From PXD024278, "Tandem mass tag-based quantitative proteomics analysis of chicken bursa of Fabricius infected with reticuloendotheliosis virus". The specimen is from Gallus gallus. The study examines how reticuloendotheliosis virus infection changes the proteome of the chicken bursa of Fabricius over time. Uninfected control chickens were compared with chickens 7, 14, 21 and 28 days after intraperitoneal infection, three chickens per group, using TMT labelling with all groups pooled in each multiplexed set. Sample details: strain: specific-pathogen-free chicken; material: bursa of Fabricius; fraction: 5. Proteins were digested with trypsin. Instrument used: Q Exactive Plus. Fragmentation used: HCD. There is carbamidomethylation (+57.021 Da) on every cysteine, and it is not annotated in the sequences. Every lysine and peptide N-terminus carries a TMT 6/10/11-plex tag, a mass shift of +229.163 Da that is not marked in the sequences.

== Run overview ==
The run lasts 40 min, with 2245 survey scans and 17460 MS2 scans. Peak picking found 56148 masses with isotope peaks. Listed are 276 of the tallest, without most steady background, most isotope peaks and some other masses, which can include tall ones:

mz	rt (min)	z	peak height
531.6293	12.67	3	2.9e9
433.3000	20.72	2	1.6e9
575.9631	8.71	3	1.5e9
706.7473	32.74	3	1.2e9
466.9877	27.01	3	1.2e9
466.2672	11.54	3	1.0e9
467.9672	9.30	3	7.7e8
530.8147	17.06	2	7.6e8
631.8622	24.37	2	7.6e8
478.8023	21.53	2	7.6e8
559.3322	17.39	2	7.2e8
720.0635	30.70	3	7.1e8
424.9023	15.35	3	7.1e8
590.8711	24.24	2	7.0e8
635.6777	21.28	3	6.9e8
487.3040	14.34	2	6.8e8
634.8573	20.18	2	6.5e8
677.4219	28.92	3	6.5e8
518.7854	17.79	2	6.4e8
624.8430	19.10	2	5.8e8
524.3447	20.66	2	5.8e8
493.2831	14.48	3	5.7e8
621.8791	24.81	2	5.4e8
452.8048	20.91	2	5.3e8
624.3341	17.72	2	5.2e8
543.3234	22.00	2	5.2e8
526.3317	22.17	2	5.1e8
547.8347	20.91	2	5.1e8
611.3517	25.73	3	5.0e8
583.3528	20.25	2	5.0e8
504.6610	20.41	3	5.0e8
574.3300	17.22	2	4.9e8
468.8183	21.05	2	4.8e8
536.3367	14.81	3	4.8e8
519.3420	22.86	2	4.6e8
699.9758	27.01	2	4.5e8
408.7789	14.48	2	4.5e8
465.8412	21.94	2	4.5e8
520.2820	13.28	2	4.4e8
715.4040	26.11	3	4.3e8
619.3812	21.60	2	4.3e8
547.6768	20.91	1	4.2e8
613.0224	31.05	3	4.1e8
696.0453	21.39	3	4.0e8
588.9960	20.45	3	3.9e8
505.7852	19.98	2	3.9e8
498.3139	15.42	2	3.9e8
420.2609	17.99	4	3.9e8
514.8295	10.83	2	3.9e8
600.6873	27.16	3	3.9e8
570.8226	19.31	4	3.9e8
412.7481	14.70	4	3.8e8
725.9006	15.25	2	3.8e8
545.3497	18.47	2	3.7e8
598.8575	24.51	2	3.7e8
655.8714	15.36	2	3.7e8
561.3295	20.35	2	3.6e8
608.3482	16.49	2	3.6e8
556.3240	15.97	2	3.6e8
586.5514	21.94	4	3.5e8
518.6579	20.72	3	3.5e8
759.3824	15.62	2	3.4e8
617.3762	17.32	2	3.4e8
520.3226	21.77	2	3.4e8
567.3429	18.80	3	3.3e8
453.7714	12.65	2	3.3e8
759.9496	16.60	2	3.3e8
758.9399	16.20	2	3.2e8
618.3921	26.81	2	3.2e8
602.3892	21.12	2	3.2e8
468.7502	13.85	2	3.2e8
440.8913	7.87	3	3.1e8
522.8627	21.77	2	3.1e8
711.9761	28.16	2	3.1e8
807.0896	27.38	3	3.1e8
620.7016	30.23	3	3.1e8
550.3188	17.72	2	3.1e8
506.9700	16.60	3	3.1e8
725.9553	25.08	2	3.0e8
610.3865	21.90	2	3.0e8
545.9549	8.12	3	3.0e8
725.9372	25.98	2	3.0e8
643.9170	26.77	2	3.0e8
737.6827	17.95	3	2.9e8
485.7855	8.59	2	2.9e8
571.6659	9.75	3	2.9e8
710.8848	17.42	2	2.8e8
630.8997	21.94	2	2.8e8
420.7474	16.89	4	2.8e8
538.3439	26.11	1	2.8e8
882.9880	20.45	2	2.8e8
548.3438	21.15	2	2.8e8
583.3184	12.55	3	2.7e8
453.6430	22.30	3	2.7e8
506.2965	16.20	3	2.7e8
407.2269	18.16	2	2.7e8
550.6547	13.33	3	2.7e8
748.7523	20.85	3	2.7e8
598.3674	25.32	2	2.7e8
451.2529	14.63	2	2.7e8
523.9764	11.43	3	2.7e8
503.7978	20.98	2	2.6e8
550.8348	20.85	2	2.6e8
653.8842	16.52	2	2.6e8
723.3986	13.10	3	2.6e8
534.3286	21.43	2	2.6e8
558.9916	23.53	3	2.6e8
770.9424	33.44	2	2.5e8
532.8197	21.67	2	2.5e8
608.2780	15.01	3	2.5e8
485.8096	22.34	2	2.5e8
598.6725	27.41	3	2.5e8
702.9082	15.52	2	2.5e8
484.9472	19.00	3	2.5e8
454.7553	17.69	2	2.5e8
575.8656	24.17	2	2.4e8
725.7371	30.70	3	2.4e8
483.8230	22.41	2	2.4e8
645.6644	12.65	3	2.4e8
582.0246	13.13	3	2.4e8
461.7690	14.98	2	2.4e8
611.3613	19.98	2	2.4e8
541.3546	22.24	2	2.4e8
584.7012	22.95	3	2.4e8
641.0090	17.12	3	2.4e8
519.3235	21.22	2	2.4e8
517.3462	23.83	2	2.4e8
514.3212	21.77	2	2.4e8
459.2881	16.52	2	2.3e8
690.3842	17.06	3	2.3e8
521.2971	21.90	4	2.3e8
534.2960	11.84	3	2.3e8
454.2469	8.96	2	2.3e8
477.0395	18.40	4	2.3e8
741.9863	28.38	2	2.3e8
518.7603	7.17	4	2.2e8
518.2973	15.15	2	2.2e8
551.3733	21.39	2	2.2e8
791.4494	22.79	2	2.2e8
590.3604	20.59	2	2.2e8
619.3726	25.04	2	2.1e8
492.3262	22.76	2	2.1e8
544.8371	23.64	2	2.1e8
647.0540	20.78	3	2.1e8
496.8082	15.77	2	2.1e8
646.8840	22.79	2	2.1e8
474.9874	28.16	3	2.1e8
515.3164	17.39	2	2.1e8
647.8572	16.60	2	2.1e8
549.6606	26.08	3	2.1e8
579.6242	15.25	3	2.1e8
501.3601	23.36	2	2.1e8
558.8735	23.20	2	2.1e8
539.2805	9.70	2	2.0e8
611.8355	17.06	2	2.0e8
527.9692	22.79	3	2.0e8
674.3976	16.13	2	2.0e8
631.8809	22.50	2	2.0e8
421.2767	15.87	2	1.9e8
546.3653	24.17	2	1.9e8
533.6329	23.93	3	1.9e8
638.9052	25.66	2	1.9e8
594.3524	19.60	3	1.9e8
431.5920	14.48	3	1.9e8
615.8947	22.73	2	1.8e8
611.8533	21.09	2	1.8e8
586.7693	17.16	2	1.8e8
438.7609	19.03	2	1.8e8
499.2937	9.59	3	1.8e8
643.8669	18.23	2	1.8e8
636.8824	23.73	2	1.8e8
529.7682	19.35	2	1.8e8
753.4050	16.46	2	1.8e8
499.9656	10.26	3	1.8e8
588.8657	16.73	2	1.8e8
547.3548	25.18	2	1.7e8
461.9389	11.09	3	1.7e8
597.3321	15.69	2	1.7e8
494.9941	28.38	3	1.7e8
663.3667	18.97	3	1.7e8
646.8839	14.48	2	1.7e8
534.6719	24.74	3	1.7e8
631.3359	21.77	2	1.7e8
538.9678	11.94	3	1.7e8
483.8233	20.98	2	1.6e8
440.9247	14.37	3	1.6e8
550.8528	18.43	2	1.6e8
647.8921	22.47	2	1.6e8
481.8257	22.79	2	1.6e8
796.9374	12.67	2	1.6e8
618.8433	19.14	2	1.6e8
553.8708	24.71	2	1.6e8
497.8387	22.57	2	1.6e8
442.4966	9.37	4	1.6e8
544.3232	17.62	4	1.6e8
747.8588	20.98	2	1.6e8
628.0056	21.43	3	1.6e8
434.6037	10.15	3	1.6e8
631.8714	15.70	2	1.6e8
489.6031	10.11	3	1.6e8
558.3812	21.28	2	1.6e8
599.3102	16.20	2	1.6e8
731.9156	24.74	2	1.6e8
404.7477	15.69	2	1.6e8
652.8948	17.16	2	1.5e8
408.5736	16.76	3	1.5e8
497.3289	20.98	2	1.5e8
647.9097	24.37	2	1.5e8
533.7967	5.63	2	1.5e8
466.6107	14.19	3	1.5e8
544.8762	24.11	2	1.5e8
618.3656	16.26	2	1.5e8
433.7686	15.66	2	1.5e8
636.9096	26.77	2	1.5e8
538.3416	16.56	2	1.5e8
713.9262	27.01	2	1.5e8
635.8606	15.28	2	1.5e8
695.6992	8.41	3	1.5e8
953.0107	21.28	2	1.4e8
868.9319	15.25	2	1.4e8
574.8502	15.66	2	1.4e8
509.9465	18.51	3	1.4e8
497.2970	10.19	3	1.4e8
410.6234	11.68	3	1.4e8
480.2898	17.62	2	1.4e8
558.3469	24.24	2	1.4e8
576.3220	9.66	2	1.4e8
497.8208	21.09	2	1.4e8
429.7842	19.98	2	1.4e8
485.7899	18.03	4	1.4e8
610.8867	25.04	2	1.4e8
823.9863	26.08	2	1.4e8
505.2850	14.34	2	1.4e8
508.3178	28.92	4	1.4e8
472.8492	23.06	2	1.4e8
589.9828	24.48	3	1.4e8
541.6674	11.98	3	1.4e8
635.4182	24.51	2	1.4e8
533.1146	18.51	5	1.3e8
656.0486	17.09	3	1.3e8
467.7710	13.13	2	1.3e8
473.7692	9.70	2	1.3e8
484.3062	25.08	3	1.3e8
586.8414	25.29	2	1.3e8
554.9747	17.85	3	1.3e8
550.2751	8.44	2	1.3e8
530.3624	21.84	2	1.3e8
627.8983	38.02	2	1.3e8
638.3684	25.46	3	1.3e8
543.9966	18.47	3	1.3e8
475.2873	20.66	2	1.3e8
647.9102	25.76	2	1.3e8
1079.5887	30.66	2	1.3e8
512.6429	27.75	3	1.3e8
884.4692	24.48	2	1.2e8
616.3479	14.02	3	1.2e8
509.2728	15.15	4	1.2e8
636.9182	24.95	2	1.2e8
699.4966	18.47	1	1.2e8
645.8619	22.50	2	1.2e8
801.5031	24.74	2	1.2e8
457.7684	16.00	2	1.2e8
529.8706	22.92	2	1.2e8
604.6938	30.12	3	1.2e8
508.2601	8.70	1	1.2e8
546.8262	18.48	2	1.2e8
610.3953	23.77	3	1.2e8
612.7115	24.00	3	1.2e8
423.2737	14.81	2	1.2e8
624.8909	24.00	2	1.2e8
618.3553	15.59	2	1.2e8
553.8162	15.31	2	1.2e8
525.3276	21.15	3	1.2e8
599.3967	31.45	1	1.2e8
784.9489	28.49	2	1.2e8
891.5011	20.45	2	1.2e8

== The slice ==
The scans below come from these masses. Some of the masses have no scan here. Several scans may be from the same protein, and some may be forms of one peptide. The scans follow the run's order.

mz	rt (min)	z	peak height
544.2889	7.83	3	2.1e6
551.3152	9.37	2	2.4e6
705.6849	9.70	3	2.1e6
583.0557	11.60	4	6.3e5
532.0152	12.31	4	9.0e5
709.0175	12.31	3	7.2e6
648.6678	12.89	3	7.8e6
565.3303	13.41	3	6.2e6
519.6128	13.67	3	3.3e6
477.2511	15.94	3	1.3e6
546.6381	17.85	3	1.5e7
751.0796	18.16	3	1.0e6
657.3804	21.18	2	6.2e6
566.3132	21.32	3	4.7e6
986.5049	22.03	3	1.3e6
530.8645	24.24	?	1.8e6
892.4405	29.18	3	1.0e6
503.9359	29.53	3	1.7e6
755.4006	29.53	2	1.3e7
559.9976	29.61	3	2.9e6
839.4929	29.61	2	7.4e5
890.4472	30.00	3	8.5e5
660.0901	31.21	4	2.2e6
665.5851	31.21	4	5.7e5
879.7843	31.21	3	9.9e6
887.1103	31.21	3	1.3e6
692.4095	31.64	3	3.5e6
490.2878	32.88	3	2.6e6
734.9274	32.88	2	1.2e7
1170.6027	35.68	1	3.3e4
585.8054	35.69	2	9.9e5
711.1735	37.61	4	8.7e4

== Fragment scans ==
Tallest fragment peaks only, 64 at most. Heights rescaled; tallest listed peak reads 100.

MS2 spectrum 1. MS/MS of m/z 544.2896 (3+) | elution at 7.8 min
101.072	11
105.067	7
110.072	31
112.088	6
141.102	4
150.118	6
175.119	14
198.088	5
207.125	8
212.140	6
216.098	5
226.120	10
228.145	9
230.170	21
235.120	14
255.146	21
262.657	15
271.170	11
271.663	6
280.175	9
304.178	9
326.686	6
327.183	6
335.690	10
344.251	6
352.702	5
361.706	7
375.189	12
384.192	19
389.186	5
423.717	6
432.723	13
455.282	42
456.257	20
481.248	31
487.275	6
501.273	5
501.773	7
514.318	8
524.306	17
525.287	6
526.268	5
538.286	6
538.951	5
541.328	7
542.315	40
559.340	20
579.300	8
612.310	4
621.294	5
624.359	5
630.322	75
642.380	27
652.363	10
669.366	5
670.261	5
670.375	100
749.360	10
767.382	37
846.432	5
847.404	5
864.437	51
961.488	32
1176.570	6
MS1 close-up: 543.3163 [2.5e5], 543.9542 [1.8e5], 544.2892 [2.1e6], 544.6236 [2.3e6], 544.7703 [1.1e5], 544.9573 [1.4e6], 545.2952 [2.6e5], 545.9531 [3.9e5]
Assignments:
- y1, 175.119
- y4, 456.257
- y6, 630.322
- y7, 767.382
- y7 2+, 384.192
- y8, 864.437
- y8 2+, 432.723
- y9, 961.488
- y9 2+, 481.248
- y11, 1176.570
- b2, 455.282
- b3, 542.315
- b4, 670.375
- b7 2+, 501.273
- y2-NH3, 255.146
- y5-NH3, 526.268
- y6-H2O, 612.310
- y7-H2O 2+, 375.189
- y8-NH3, 847.404
- y8-H2O 2+, 423.717
- b3-H2O, 524.306
- b3-NH3, 525.287
- b4-H2O, 652.363
- b9-H2O 2+, 579.300
- a3, 514.318
- a4, 642.380
- parent-H2O 3+, 538.286
- internal QS-H2O, 198.088
- internal PH-CO, 207.125
- internal QS, 216.098
- internal QP, 226.120
- internal PH, 235.120
- imm(Q), 101.072
- imm(H), 110.072
- imm(R-NH3), 112.088
- whole tag, 230.170
Proposed peptides: {"PQSQPPHSSPSPR": 0.99}
From: histone acetyltransferase (CREBBP, A0A8V0YW69)

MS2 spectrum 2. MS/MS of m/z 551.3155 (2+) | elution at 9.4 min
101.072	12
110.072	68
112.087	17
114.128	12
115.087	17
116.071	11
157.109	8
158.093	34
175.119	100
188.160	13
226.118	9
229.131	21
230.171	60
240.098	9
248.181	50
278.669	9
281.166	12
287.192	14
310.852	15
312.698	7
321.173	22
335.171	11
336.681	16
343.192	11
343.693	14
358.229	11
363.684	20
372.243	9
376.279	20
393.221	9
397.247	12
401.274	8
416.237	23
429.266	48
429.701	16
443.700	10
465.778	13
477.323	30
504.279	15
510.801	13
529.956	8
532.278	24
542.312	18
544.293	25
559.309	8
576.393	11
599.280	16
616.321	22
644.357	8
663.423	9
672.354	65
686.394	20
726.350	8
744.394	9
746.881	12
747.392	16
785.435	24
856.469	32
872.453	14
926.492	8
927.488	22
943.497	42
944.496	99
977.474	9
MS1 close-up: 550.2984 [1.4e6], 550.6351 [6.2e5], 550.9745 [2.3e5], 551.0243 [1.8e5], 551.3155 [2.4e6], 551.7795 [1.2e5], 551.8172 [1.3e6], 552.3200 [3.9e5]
Assignments:
- y1, 175.119
- y6, 686.394
- b1, 287.192
- b2, 416.237
- b3, 544.293
- b4, 672.354
- b5, 785.435
- b6, 856.469
- y1-H2O, 157.109
- y1-NH3, 158.093
- y2-NH3, 229.131
- a4, 644.357
- parent-H2O 2+, 542.312
- imm(Q), 101.072
- imm(R-NH3), 112.087
- whole tag, 230.171
Proposed peptides: {"GEQQLAAR": 0.95}
From: Leucyl-cystinyl aminopeptidase (LNPEP, A0A8V0YL83)

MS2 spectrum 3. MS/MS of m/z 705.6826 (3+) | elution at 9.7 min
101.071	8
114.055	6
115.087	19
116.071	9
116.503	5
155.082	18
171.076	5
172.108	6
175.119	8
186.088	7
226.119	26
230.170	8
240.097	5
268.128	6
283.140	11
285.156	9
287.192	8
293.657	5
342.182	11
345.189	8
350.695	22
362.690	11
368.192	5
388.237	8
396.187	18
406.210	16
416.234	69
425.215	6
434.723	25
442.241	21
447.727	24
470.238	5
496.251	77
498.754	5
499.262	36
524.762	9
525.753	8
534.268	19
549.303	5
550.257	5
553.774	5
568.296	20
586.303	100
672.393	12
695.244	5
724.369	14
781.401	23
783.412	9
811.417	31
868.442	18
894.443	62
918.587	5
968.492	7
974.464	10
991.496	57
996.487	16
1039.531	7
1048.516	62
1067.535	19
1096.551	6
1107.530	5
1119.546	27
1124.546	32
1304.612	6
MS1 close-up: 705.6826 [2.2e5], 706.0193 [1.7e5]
Assignments: none
Proposed peptides: unassigned

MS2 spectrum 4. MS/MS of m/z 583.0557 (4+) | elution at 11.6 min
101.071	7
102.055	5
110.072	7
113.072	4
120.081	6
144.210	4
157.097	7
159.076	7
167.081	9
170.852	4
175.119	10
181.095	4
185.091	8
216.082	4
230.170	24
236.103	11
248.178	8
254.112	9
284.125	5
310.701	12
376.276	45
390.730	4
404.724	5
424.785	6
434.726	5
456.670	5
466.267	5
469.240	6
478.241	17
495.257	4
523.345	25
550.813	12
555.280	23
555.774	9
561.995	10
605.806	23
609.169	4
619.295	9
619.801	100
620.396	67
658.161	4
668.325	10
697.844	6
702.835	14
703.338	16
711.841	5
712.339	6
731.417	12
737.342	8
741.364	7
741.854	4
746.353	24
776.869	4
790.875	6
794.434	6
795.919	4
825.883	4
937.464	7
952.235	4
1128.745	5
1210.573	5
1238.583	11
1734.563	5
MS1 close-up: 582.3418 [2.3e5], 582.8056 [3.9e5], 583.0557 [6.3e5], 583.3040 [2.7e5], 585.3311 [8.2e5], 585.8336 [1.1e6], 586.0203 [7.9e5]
Assignments:
- y1, 376.276
- y2, 523.345
- y3, 620.396
- y3 2+, 310.701
- b5 2+, 434.726
- b6 2+, 478.241
- b8 2+, 555.280
- b9, 1238.583
- b9 2+, 619.801
- b10 2+, 668.325
- b11 2+, 711.841
- b13 2+, 790.875
- b6-H2O, 937.464
- b6-H2O 2+, 469.240
- b11-H2O 2+, 702.835
- b12-H2O 2+, 746.353
- internal SP-CO, 157.097
- internal SA, 159.076
- internal SP-H2O, 167.081
- internal SP, 185.091
- internal PGE, 284.125
- imm(Q), 101.071
- imm(E), 102.055
- imm(H), 110.072
- imm(F), 120.081
- whole tag, 230.170
- b11-H2O 2+ iso1, 703.338
- b11 2+ iso1, 712.339
Proposed peptides: {"RHESESPGEPSSAQPFK at M+1": 0.99}
From: KIAA1671 (KIAA1671, A0A8V0ZI61)

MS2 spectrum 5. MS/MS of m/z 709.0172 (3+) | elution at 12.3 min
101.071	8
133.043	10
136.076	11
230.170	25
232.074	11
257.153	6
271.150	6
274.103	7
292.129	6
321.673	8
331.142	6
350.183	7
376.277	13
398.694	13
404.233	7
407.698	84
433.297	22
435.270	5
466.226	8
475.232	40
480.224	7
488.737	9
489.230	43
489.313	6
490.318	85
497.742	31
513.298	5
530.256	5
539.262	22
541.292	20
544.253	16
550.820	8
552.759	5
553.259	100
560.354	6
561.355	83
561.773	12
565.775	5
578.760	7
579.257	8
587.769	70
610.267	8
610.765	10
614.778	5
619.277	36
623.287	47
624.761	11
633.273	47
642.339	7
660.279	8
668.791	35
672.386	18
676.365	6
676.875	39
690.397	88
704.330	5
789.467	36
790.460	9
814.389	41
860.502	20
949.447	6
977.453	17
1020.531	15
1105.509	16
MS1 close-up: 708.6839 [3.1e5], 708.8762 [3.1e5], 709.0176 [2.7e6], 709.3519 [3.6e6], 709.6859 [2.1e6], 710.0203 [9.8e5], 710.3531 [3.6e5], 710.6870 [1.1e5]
Assignments:
- y1, 376.277
- y2, 433.297
- y3, 490.318
- y4, 561.355
- y5, 690.397
- y6, 789.467
- y7, 860.502
- y8, 1020.531
- b2, 404.233
- b3, 541.292
- b3 2+, 271.150
- b4, 642.339
- b4 2+, 321.673
- b5 2+, 350.183
- b6, 814.389
- b6 2+, 407.698
- b7, 977.453
- b7 2+, 489.230
- b8, 1105.509
- b8 2+, 553.259
- b9 2+, 633.273
- b10 2+, 668.791
- y5-H2O, 672.386
- b6-H2O 2+, 398.694
- b7-H2O 2+, 480.224
- b8-H2O 2+, 544.253
- b9-NH3 2+, 624.761
- b10-NH3 2+, 660.279
- a3, 513.298
- internal CA, 232.074
- internal TGD, 274.103
- internal YQ, 292.129
- internal CAV, 331.142
- imm(Q), 101.071
- imm(C(cam)), 133.043
- imm(Y), 136.076
- whole tag, 230.170
Proposed peptides: {"SSHTGDYQCAVEAGGK": 0.99}
From: Platelet endothelial cell adhesion molecule (PECAM1, A0A8V1AN16)

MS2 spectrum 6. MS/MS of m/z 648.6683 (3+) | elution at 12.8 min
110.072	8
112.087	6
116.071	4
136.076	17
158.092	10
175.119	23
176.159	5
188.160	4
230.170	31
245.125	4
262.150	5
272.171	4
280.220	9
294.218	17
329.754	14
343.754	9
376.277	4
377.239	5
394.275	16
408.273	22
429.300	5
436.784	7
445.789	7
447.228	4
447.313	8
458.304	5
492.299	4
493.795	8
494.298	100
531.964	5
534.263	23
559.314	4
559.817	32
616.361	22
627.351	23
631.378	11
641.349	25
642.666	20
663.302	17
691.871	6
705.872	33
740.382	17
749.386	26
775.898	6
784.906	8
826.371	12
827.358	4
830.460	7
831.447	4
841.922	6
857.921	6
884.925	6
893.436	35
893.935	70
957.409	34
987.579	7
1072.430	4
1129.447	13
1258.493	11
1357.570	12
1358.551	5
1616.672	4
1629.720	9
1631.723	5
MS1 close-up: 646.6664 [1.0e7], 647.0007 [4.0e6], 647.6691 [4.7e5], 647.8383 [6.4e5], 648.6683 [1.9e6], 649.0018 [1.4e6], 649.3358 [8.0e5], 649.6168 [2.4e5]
Assignments:
- y1, 175.119
- y2, 262.150
- y4, 447.228
- y5, 534.263
- y6, 663.302
- y7, 826.371
- y8, 957.409
- y9, 1072.430
- y10, 1129.447
- y11, 1258.493
- y12, 1357.570
- b1 2+, 294.218
- b2 2+, 343.754
- b3 2+, 408.273
- b4 2+, 436.784
- b5, 987.579
- b5 2+, 494.298
- b6 2+, 559.817
- b7 2+, 641.349
- b8 2+, 705.872
- b9 2+, 749.386
- b10 2+, 784.906
- b11 2+, 841.922
- y1-NH3, 158.092
- y2-NH3, 245.125
- b9-H2O 2+, 740.382
- b10-H2O 2+, 775.898
- parent-H2O 3+, 642.666
- imm(R-NH3), 112.087
- imm(Y), 136.076
- whole tag, 230.170
Proposed peptides: {"KVEGDMYESANSR": 0.99}
From: histone acetyltransferase (CREBBP, A0A8V0YW69)

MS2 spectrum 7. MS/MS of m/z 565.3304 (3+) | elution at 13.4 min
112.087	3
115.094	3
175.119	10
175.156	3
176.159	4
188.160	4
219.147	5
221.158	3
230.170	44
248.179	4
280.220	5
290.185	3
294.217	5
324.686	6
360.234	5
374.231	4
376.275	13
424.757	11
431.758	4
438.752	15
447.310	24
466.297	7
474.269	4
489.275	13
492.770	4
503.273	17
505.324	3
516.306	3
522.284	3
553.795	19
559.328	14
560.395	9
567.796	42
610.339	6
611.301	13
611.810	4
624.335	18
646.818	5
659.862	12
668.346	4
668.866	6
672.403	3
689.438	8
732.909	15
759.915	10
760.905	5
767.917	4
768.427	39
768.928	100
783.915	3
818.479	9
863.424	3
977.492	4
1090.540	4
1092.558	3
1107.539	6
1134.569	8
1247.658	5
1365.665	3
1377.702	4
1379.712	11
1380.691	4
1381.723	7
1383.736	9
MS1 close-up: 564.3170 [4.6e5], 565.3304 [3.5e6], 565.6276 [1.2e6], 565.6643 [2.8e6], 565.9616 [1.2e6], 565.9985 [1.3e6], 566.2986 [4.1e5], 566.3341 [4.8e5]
Assignments:
- y1, 376.275
- y2, 447.310
- y3, 560.395
- y4, 689.438
- y5, 818.479
- y6 2+, 474.269
- y7, 1107.539
- b1 2+, 294.217
- b2 2+, 374.231
- b3 2+, 438.752
- b4 2+, 503.273
- b5, 1134.569
- b5 2+, 567.796
- b6, 1247.658
- b6 2+, 624.335
- b7 2+, 659.862
- y4-NH3, 672.403
- parent-H2O 3+, 559.328
- whole tag, 230.170
Proposed peptides: {"KCEEEIAK": 0.99}
From: Kinesin-like protein (KIF5B, E1C3A1)

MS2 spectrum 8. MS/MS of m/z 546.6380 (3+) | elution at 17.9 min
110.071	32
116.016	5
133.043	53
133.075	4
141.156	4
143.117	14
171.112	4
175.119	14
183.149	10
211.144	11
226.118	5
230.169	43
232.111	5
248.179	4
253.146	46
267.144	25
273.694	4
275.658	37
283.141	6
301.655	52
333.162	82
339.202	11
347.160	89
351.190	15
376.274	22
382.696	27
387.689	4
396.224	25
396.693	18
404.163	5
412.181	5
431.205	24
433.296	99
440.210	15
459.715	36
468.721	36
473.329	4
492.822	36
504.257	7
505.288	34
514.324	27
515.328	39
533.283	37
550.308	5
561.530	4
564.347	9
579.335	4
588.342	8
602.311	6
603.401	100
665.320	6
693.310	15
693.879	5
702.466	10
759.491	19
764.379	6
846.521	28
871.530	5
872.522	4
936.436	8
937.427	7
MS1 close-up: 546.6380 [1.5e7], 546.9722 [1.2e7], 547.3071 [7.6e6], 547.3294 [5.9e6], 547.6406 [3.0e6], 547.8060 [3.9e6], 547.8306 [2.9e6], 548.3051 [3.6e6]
Assignments: none
Proposed peptides: no peptide assigned

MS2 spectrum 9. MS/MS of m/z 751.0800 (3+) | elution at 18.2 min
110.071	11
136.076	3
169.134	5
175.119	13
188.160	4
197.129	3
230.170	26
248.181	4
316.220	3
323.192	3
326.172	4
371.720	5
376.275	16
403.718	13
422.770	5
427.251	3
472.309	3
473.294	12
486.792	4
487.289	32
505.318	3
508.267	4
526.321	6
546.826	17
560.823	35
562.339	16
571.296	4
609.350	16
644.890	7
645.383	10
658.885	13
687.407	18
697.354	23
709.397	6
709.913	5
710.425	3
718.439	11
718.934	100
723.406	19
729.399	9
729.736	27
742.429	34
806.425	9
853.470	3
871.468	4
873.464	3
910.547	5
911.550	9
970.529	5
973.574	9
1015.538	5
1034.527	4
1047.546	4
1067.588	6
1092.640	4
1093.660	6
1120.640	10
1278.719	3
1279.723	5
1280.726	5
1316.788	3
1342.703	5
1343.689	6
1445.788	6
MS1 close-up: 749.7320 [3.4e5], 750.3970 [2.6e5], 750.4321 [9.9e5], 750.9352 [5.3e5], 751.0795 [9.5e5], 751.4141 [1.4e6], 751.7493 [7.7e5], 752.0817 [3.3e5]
Assignments:
- y1, 376.275
- y2, 505.318
- y3, 562.339
- y5, 806.425
- y5 2+, 403.718
- b3 2+, 422.770
- b4, 973.574
- b4 2+, 487.289
- b5, 1120.640
- b5 2+, 560.823
- b6 2+, 609.350
- b7 2+, 658.885
- b8 2+, 723.406
- y5-CH4SO, 742.429
- y5-CH4SO 2+, 371.720
- y6-CH4SO, 871.468
- y8-CH4SO, 1067.588
- a5, 1092.640
- internal PVE, 326.172
- whole tag, 230.170
Proposed peptides: {"KEQEFPVEPM(ox)GEK": 0.99}
From: Rho-associated protein kinase 2 (ROCK2, A0A8V0XE48)

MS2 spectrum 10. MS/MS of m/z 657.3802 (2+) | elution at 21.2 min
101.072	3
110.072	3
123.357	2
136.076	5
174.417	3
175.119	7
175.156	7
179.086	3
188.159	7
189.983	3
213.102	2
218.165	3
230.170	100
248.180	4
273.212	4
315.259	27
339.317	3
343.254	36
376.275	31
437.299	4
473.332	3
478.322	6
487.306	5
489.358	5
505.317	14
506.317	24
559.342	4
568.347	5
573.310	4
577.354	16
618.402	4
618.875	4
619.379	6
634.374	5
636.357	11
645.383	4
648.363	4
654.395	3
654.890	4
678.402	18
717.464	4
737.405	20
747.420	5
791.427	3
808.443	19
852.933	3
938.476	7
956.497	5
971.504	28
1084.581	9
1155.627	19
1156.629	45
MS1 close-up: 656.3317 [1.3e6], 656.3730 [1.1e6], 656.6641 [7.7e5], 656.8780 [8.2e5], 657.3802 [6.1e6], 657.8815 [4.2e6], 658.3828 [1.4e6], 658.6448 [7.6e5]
Assignments:
- y1, 376.275
- y2, 505.317
- y3, 636.357
- y4, 737.405
- y5, 808.443
- y6, 971.504
- b1, 343.254
- b2, 506.317
- b3, 577.354
- b4, 678.402
- b6, 938.476
- y2-H2O, 487.306
- b3-H2O, 559.342
- b5-H2O, 791.427
- a1, 315.259
- a2, 478.322
- imm(Y), 136.076
- whole tag, 230.170
Proposed peptides: {"LYATMEK": 0.99}
From: histone acetyltransferase (CREBBP, A0A8V0YW69)

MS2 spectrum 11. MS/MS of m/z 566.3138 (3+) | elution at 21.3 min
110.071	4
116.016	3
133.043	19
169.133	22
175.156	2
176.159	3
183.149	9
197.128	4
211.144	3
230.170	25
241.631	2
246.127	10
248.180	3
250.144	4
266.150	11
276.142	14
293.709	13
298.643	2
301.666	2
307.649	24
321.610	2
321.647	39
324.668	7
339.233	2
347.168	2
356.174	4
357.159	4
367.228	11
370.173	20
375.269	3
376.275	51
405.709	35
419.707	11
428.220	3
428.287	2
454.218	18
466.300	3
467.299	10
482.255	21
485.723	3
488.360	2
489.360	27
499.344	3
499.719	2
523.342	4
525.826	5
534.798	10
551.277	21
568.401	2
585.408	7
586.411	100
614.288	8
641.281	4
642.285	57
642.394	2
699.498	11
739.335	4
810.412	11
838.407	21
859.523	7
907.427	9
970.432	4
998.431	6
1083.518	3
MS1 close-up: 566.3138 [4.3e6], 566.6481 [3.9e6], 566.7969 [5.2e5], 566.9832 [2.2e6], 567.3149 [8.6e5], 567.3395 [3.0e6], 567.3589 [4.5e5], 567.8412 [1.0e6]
Assignments:
- y1, 376.275
- y2, 489.360
- y3, 586.411
- y3 2+, 293.709
- y4, 699.498
- y5, 859.523
- b1, 367.228
- b2, 482.255
- b2 2+, 241.631
- b3, 642.285
- b3 2+, 321.647
- b4, 739.335
- b4 2+, 370.173
- b5, 838.407
- b5 2+, 419.707
- b6, 998.431
- b6 2+, 499.719
- y3-H2O, 568.401
- a1, 339.233
- a3, 614.288
- a5, 810.412
- internal PV-CO, 169.133
- internal LP-CO, 183.149
- internal PV, 197.128
- internal LP, 211.144
- internal CPV, 357.159
- imm(H), 110.071
- imm(C(cam)), 133.043
- whole tag, 230.170
Proposed peptides: {"HDCPVCLPLK": 0.99}
From: histone acetyltransferase (CREBBP, A0A8V0YW69)

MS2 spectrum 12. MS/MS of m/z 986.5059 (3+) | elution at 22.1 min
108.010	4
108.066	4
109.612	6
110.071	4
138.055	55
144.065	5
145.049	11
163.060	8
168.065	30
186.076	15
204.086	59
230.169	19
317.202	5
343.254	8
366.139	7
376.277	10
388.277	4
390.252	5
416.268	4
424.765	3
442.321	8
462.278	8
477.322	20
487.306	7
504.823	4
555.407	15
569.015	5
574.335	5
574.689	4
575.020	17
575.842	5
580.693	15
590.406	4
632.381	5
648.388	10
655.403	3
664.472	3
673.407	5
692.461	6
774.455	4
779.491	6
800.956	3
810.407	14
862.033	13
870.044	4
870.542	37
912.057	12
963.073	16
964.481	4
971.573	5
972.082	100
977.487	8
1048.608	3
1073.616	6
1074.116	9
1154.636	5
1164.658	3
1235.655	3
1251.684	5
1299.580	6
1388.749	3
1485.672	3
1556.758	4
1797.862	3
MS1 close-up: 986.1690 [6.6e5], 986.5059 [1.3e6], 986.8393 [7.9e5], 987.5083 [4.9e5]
Assignments:
- y1, 376.277
- y2, 477.322
- y3, 590.406
- y8, 1048.608
- b1, 343.254
- b2, 442.321
- b3, 555.407
- b4, 692.461
- b5, 779.491
- b5 2+, 390.252
- b7 2+, 462.278
- b9 2+, 575.842
- b10 2+, 632.381
- b6-H2O 2+, 424.765
- a4, 664.472
- HexNAc fragment oxonium, 138.055
- HexNAc fragment oxonium, 144.065
- HexNAc-2H2O oxonium, 168.065
- HexNAc-H2O oxonium, 186.076
- HexNAc oxonium, 204.086
- HexHexNAc oxonium, 366.139
- Y0 3+, 580.693
- Y1 3+, 648.388
- Y0 2+, 870.542
- Y1 2+, 972.082
- Y2 2+, 1073.616
- Y3 2+, 1154.636
- imm(H), 110.071
- whole tag, 230.169
- Y2 2+ iso1, 1074.116
Proposed peptides: {"IVLHSSGLN(HexNAc2Hex5)ITK at M+1": 0.90}
From: Leucyl-cystinyl aminopeptidase (LNPEP, A0A8V0YL83)

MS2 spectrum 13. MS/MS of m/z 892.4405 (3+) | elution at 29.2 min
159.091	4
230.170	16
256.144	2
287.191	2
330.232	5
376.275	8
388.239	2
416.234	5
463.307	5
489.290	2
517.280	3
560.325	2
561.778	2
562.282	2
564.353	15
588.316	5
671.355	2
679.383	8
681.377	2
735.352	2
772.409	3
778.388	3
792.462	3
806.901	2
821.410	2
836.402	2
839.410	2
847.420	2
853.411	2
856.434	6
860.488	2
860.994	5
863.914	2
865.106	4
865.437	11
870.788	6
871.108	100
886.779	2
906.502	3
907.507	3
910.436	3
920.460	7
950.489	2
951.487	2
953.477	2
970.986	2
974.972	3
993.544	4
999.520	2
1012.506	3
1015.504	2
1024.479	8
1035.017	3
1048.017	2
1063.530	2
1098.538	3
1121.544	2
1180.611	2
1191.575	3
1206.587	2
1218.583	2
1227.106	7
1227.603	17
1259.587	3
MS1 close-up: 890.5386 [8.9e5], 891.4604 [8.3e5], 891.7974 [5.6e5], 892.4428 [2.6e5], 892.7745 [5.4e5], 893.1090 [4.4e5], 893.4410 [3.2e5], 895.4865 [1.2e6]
Assignments: none
Proposed peptides: no confident match

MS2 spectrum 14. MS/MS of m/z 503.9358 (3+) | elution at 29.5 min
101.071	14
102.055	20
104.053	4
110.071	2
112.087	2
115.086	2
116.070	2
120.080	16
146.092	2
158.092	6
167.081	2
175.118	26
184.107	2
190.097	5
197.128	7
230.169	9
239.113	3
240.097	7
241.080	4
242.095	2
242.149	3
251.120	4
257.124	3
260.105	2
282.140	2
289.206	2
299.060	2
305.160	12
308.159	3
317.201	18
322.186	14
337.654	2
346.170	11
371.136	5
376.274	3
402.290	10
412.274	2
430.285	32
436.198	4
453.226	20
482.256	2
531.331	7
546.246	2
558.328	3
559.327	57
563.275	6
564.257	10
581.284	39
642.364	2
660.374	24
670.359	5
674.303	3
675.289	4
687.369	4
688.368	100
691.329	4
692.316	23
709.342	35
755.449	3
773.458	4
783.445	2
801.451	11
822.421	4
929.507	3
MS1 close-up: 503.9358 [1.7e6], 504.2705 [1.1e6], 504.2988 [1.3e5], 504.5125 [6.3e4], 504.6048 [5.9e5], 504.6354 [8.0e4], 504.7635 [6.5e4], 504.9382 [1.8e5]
Assignments:
- y1, 175.118
- y2, 322.186
- y3, 453.226
- y4, 581.284
- y5, 709.342
- y6, 822.421
- b1, 317.201
- b2, 430.285
- b3, 559.327
- b4, 688.368
- b5, 801.451
- b6, 929.507
- y1-NH3, 158.092
- y2-NH3, 305.160
- y3-NH3, 436.198
- y4-H2O, 563.275
- y4-NH3, 564.257
- y5-NH3, 692.316
- b2-H2O, 412.274
- b4-H2O, 670.359
- b5-H2O, 783.445
- a1, 289.206
- a2, 402.290
- a3, 531.331
- a4, 660.374
- a5, 773.458
- internal IQ, 242.149
- internal QQ, 257.124
- internal QM, 260.105
- imm(Q), 101.071
- imm(E), 102.055
- imm(M), 104.053
- imm(R-NH3), 112.087
- imm(F), 120.080
- whole tag, 230.169
Proposed peptides: {"SIEEIQQMFR": 0.99}
From: Thiosulfate sulfurtransferase (TST, P25324)

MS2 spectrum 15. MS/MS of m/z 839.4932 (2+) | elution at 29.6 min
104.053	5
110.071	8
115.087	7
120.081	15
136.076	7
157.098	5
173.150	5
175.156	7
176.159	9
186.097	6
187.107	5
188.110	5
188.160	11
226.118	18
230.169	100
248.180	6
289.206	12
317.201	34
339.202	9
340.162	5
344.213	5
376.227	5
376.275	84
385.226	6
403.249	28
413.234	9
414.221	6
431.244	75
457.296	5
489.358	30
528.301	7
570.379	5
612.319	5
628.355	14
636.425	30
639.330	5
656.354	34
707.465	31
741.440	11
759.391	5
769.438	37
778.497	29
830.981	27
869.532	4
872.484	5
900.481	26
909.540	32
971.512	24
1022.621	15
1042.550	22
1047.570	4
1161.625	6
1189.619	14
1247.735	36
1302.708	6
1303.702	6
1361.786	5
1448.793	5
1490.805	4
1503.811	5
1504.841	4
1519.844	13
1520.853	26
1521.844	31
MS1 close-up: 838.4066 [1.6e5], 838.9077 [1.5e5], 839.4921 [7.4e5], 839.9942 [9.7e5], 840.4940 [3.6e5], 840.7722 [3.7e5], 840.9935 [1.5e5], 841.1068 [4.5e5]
Assignments:
- y1, 376.275
- y2, 489.358
- y3, 636.425
- y4, 707.465
- y5, 778.497
- y6, 909.540
- y7, 1022.621
- y9, 1247.735
- y10, 1361.786
- b1, 317.201
- b2, 431.244
- b3, 528.301
- b4, 656.354
- b5, 769.438
- b6, 900.481
- b7, 971.512
- b8, 1042.550
- b9, 1189.619
- b10, 1302.708
- b2-H2O, 413.234
- b2-NH3, 414.221
- b4-NH3, 639.330
- a1, 289.206
- a2, 403.249
- a4, 628.355
- a5, 741.440
- a6, 872.484
- a9, 1161.625
- parent-NH3 2+, 830.981
- internal PQ, 226.118
- internal PQL, 339.202
- internal NPQ, 340.162
- internal PQLMAA, 612.319
- imm(M), 104.053
- imm(F), 120.081
- whole tag, 230.169
- b10 iso1, 1303.702
Proposed peptides: {"SNPQLMAAFIK": 0.99}
From: histone acetyltransferase (CREBBP, A0A8V0YW69)

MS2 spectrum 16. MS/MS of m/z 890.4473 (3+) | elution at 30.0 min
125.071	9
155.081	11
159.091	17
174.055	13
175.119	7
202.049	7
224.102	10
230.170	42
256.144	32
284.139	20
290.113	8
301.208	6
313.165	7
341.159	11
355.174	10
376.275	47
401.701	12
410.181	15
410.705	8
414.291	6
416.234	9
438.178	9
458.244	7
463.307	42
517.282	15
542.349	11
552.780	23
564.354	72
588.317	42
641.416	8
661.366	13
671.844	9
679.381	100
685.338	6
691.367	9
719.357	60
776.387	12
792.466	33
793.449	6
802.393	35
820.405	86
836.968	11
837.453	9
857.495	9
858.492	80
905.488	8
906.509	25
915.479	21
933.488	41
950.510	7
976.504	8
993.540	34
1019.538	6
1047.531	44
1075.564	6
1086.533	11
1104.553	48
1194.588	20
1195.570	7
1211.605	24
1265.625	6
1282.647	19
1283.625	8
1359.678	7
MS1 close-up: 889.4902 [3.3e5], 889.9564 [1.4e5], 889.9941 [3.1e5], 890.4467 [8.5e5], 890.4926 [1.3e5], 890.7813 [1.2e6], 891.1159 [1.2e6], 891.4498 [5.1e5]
Assignments:
- y1, 376.275
- y2, 463.307
- y3, 564.354
- y4, 679.381
- y5, 792.466
- y6, 906.509
- y7, 993.540
- y8, 1211.605
- y9, 1282.647
- b2, 416.234
- b3, 517.282
- b4, 588.317
- b5, 719.357
- b6, 820.405
- b7, 933.488
- b8, 1047.531
- b9, 1104.553
- y4-H2O, 661.366
- y7-NH3, 976.504
- y8-NH3, 1194.588
- y9-NH3, 1265.625
- b6-H2O, 802.393
- b7-H2O, 915.479
- b9-H2O, 1086.533
- a5, 691.367
- a7, 905.488
- a8, 1019.538
- internal GP, 155.081
- internal PW-CO, 256.144
- internal PW, 284.139
- internal AW(diox), 290.113
- internal GPW, 341.159
- internal PWA, 355.174
- imm(W), 159.091
- whole tag, 230.170
Proposed peptides: {"GETAMTINGPWAW(diox)SNIDTSK": 0.90}
From: Maltose/maltodextrin-binding periplasmic protein (malE, P0AEX9, Escherichia coli)

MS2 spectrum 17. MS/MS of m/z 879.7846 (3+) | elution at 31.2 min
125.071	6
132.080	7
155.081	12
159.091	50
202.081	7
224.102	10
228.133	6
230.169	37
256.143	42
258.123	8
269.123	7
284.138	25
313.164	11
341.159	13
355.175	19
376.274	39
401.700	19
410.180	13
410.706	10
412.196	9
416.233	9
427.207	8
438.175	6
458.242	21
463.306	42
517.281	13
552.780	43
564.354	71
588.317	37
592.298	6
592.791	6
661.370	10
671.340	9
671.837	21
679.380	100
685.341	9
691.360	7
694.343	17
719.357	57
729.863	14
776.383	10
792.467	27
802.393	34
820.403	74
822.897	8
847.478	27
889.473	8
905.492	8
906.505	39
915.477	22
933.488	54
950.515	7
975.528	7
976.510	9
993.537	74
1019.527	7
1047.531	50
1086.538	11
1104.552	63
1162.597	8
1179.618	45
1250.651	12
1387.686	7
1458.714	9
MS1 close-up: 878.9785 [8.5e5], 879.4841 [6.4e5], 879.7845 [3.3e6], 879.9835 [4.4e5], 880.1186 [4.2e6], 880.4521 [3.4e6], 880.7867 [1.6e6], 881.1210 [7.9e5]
Compared with scan 16, the neutral mass is about 31.99 Da lighter. Shared peaks include scan 16's b9, y1, y2, y3, y4, y5, y6 and y7. Shifted by that mass: scan 16's y8 to 1179.618, y9 to 1250.651.
Assignments:
- y1, 376.274
- y2, 463.306
- y3, 564.354
- y4, 679.380
- y5, 792.467
- y6, 906.505
- y7, 993.537
- y8, 1179.618
- y9, 1250.651
- b2, 416.233
- b3, 517.281
- b4, 588.317
- b5, 719.357
- b6, 820.403
- b7, 933.488
- b8, 1047.531
- b9, 1104.552
- b11, 1387.686
- b12, 1458.714
- y4-H2O, 661.370
- y6-NH3, 889.473
- y7-H2O, 975.528
- y7-NH3, 976.510
- y8-NH3, 1162.597
- b6-H2O, 802.393
- b7-H2O, 915.477
- b9-H2O, 1086.538
- a5, 691.360
- a7, 905.492
- internal GP, 155.081
- internal SN, 202.081
- internal IN, 228.133
- internal PW-CO, 256.143
- internal WA, 258.123
- internal NGP, 269.123
- internal PW, 284.138
- internal GPW, 341.159
- internal PWA, 355.175
- internal GPWA, 412.196
- imm(W), 159.091
- whole tag, 230.169
Proposed peptides: {"GETAMTINGPWAWSNIDTSK": 0.99}
From: Maltose/maltodextrin-binding periplasmic protein (malE, P0AEX9, Escherichia coli)

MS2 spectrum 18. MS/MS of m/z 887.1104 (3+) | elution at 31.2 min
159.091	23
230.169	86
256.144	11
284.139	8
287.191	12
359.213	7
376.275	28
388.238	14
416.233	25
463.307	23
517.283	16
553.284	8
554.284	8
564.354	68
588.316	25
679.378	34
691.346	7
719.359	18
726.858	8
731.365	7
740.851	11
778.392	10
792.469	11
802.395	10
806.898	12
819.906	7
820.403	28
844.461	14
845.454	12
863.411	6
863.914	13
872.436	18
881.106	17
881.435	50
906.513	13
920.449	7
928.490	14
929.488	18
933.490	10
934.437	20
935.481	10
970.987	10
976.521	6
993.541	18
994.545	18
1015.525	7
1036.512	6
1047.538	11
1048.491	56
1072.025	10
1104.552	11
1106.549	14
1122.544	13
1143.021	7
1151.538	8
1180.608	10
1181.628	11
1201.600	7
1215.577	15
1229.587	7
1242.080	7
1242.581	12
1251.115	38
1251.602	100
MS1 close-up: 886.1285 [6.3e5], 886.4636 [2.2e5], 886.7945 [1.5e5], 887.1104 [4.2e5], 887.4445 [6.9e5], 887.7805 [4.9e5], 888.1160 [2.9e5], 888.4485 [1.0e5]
Assignments: none
Proposed peptides: unknown

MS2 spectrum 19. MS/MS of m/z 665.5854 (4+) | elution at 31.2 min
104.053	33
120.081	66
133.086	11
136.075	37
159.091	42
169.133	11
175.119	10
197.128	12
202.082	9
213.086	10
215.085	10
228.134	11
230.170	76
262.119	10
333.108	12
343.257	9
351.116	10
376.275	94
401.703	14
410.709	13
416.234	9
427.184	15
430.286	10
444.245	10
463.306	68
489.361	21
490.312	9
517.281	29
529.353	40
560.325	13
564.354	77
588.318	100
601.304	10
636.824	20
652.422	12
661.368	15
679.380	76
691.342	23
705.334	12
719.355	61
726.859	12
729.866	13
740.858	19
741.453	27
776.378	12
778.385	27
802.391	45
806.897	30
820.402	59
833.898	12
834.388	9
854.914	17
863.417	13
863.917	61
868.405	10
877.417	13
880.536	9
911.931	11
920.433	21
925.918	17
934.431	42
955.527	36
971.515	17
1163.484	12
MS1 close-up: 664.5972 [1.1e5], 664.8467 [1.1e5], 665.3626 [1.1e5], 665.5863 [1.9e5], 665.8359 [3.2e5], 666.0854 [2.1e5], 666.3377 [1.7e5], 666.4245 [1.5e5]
Against scan 17, the neutral mass is about 21.98 Da heavier. Recurring here: that scan's b2, b3, b4, b5, b6, y1, y2 and y3.
Assignments:
- y1, 376.275
- y2, 463.306
- y3, 564.354
- y8 2+, 601.304
- y9 2+, 636.824
- y10 2+, 729.866
- y11 2+, 778.385
- y12 2+, 806.897
- y13 2+, 863.917
- b2, 416.234
- b3, 517.281
- b4, 588.318
- b5, 719.355
- b6, 820.402
- y13-H2O 2+, 854.914
- b6-H2O, 802.391
- a4, 560.325
- internal SN, 202.082
- internal IN, 228.134
- imm(M), 104.053
- imm(W), 159.091
- whole tag, 230.170
Proposed peptides: {"GETAMTINGPWAWSNIDTSK + a sodium ion in place of a proton (+21.982 Da) (site open)": 0.90}
From: Maltose/maltodextrin-binding periplasmic protein (malE, P0AEX9, Escherichia coli)

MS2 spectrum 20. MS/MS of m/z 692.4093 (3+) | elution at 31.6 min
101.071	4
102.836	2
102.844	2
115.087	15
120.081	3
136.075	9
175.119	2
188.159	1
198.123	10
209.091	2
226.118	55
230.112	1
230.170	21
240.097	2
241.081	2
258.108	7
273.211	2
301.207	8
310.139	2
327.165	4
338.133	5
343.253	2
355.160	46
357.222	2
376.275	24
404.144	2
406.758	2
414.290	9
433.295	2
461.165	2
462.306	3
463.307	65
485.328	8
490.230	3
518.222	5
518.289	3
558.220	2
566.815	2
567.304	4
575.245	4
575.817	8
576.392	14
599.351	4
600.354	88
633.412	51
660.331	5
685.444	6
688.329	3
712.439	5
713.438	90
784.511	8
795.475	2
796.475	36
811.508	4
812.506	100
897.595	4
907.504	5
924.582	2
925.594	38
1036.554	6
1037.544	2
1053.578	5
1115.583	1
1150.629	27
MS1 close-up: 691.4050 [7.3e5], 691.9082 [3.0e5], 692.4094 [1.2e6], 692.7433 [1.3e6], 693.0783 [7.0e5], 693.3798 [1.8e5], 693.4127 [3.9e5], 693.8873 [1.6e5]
Assignments:
- y1, 376.275
- y2, 463.307
- y3, 576.392
- y4, 633.412
- y5, 796.475
- y7, 1053.578
- y8, 1150.629
- y8 2+, 575.817
- b1, 301.207
- b2, 414.290
- b3, 485.328
- b4, 600.354
- b5, 713.438
- b6, 812.506
- b7, 925.594
- y6-H2O, 907.504
- y7-NH3, 1036.554
- y7-H2O 2+, 518.289
- y8-H2O 2+, 566.815
- y8-NH3 2+, 567.304
- a1, 273.211
- a5, 685.444
- a6, 784.511
- a7, 897.595
- internal PQ-CO, 198.123
- internal PQ, 226.118
- internal QE-CO, 230.112
- internal QE-H2O, 240.097
- internal QE, 258.108
- internal PQE, 355.160
- internal PQEY, 518.222
- internal PQEYG, 575.245
- internal PQEYGI, 688.329
- imm(Q), 101.071
- imm(Y), 136.075
- whole tag, 230.170
Proposed peptides: {"ALADIVIPQEYGISK": 0.99}
From: Inositol hexakisphosphate and diphosphoinositol-pentakisphosphate kinase (PPIP5K2, A0A1D5P1M9)

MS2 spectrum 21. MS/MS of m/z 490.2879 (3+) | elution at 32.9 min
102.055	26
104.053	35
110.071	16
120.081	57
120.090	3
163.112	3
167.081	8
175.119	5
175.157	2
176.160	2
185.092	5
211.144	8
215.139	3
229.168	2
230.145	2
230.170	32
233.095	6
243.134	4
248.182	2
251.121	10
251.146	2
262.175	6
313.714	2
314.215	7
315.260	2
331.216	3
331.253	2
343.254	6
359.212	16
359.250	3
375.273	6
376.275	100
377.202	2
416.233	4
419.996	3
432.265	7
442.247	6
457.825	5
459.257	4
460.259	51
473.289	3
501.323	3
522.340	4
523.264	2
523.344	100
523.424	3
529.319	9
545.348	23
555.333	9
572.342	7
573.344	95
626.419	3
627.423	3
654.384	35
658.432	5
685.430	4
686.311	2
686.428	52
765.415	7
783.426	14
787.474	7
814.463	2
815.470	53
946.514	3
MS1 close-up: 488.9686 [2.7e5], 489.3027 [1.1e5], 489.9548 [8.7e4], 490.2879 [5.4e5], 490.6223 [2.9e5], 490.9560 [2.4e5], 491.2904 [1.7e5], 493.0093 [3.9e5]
Assignments:
- y1, 376.275
- y2, 523.344
- y2 2+, 262.175
- y3, 654.384
- y4, 783.426
- b1, 359.212
- b2, 460.259
- b3, 573.344
- b4, 686.428
- b5, 815.470
- b6, 946.514
- y1-NH3, 359.250
- y4-H2O, 765.415
- b2-H2O, 442.247
- b3-H2O, 555.333
- a1, 331.216
- a2, 432.265
- a3, 545.348
- a4, 658.432
- a5, 787.474
- internal TL, 215.139
- internal LE, 243.134
- imm(E), 102.055
- imm(M), 104.053
- imm(F), 120.081
- whole tag, 230.170
Proposed peptides: {"ETLLEMFK": 0.99}
From: threonine--tRNA ligase (TARS, A0A8V0YQC4)

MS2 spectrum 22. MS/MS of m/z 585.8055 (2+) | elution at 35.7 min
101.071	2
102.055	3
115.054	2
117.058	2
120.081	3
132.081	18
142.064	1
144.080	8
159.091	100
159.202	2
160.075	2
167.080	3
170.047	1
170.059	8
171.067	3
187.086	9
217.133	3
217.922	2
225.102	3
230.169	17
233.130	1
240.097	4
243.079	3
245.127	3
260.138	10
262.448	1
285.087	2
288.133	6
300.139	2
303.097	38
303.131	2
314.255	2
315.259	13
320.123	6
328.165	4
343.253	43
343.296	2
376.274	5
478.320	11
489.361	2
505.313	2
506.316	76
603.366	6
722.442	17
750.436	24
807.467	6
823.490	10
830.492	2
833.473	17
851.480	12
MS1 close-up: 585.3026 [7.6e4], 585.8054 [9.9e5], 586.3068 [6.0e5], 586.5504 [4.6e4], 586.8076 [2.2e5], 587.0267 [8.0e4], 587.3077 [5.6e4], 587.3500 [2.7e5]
Assignments:
- y2, 320.123
- b1, 343.253
- b2, 506.316
- b3, 603.366
- b4, 750.436
- b5, 851.480
- b5-H2O, 833.473
- a1, 315.259
- a2, 478.320
- a4, 722.442
- a5, 823.490
- internal PF-CO, 217.133
- internal PF, 245.127
- internal TW-CO, 260.138
- internal TW, 288.133
- imm(F), 120.081
- imm(W), 159.091
- whole tag, 230.169
Proposed peptides: {"LYPFTWD": 0.95}
From: Maltose/maltodextrin-binding periplasmic protein (malE, P0AEX9, Escherichia coli)

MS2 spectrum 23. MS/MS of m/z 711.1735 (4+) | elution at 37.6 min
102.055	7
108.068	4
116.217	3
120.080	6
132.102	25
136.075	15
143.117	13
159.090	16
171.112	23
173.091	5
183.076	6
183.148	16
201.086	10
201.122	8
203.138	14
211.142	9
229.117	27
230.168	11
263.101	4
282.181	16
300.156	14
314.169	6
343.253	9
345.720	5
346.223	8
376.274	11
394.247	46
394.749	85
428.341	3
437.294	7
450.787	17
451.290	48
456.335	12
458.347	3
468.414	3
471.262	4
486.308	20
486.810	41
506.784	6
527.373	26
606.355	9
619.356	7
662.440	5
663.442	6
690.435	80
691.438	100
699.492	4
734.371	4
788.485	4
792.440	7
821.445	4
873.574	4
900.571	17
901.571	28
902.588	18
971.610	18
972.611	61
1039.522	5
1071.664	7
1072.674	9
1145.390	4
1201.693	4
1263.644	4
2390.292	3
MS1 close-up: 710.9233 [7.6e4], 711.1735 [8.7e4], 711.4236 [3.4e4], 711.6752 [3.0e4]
Assignments:
- y1, 376.274
- b1, 343.253
- b2, 456.335
- b6, 788.485
- b7, 901.571
- b8, 972.611
- a2, 428.341
- a7, 873.574
- imm(F), 120.080
- imm(W), 159.090
- whole tag, 230.168
Proposed peptides: {"ILFAGGLAGIFN(deam)WAVAIPPDVLK": 0.25, "none of these": 0.75}
From: Mitochondrial carnitine/acylcarnitine carrier protein (SLC25A20, A0A8V0ZFV5), if the peptide is right

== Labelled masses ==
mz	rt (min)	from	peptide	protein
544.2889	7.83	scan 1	PQSQPPHSSPSPR	CREBBP
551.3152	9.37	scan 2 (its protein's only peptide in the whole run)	GEQQLAAR	LNPEP (rests on one peptide)
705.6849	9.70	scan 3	not assigned	-
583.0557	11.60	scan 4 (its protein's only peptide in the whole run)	RHESESPGEPSSAQPFK at M+1	KIAA1671 (A0A8V0ZI61) (rests on one peptide)
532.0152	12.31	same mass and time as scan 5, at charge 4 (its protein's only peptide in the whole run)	SSHTGDYQCAVEAGGK	PECAM1 (rests on one peptide)
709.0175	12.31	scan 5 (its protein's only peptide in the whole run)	SSHTGDYQCAVEAGGK	PECAM1 (rests on one peptide)
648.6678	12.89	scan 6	KVEGDMYESANSR	CREBBP
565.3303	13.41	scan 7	KCEEEIAK	KIF5B
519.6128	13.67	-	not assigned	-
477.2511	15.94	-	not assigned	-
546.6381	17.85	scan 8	not assigned	-
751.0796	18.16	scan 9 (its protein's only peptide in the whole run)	KEQEFPVEPM(ox)GEK	ROCK2 (rests on one peptide)
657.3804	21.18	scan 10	LYATMEK	CREBBP
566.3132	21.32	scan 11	HDCPVCLPLK	CREBBP
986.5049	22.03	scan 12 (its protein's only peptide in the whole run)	IVLHSSGLN(HexNAc2Hex5)ITK at M+1	LNPEP (rests on one peptide)
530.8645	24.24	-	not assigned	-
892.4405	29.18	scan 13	not assigned	-
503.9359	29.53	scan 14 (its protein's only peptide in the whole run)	SIEEIQQMFR	TST (rests on one peptide)
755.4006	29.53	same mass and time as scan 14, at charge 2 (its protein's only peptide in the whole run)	SIEEIQQMFR	TST (rests on one peptide)
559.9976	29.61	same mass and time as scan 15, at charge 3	SNPQLMAAFIK	CREBBP
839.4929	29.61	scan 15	SNPQLMAAFIK	CREBBP
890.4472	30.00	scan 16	GETAMTINGPWAW(diox)SNIDTSK	malE
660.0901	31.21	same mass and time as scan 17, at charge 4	GETAMTINGPWAWSNIDTSK	malE
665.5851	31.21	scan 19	GETAMTINGPWAWSNIDTSK plus a sodium ion in place of a proton (+21.982 Da), site not determined	malE
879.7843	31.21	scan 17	GETAMTINGPWAWSNIDTSK	malE
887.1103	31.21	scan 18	not assigned	-
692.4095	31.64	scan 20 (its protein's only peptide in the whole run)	ALADIVIPQEYGISK	PPIP5K2 (rests on one peptide)
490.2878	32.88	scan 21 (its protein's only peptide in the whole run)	ETLLEMFK	TARS (rests on one peptide)
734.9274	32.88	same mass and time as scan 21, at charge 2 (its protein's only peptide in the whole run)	ETLLEMFK	TARS (rests on one peptide)
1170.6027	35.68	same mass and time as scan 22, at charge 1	LYPFTWD	malE
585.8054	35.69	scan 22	LYPFTWD	malE
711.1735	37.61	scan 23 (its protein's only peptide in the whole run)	ILFAGGLAGIFN(deam)WAVAIPPDVLK (only a guess)	SLC25A20, if the peptide is right (rests on one peptide)

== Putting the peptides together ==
- Scans 1, 6, 10, 11 and 15: 5 peptides of histone acetyltransferase (CREBBP, A0A8V0YW69). These scans cover residues 428-437, 637-649, 1645-1651, 2125-2135 and 2384-2396 of its 2472 residues.
- Scans 2 and 12: 2 peptides of Leucyl-cystinyl aminopeptidase (LNPEP, A0A8V0YL83). These scans cover residues 217-228 and 792-799 of its 1034 residues.
- Scans 16, 17, 19 and 22: 2 peptides of Maltose/maltodextrin-binding periplasmic protein (malE, P0AEX9, Escherichia coli). These scans cover residues 115-121 and 246-265 of its 396 residues.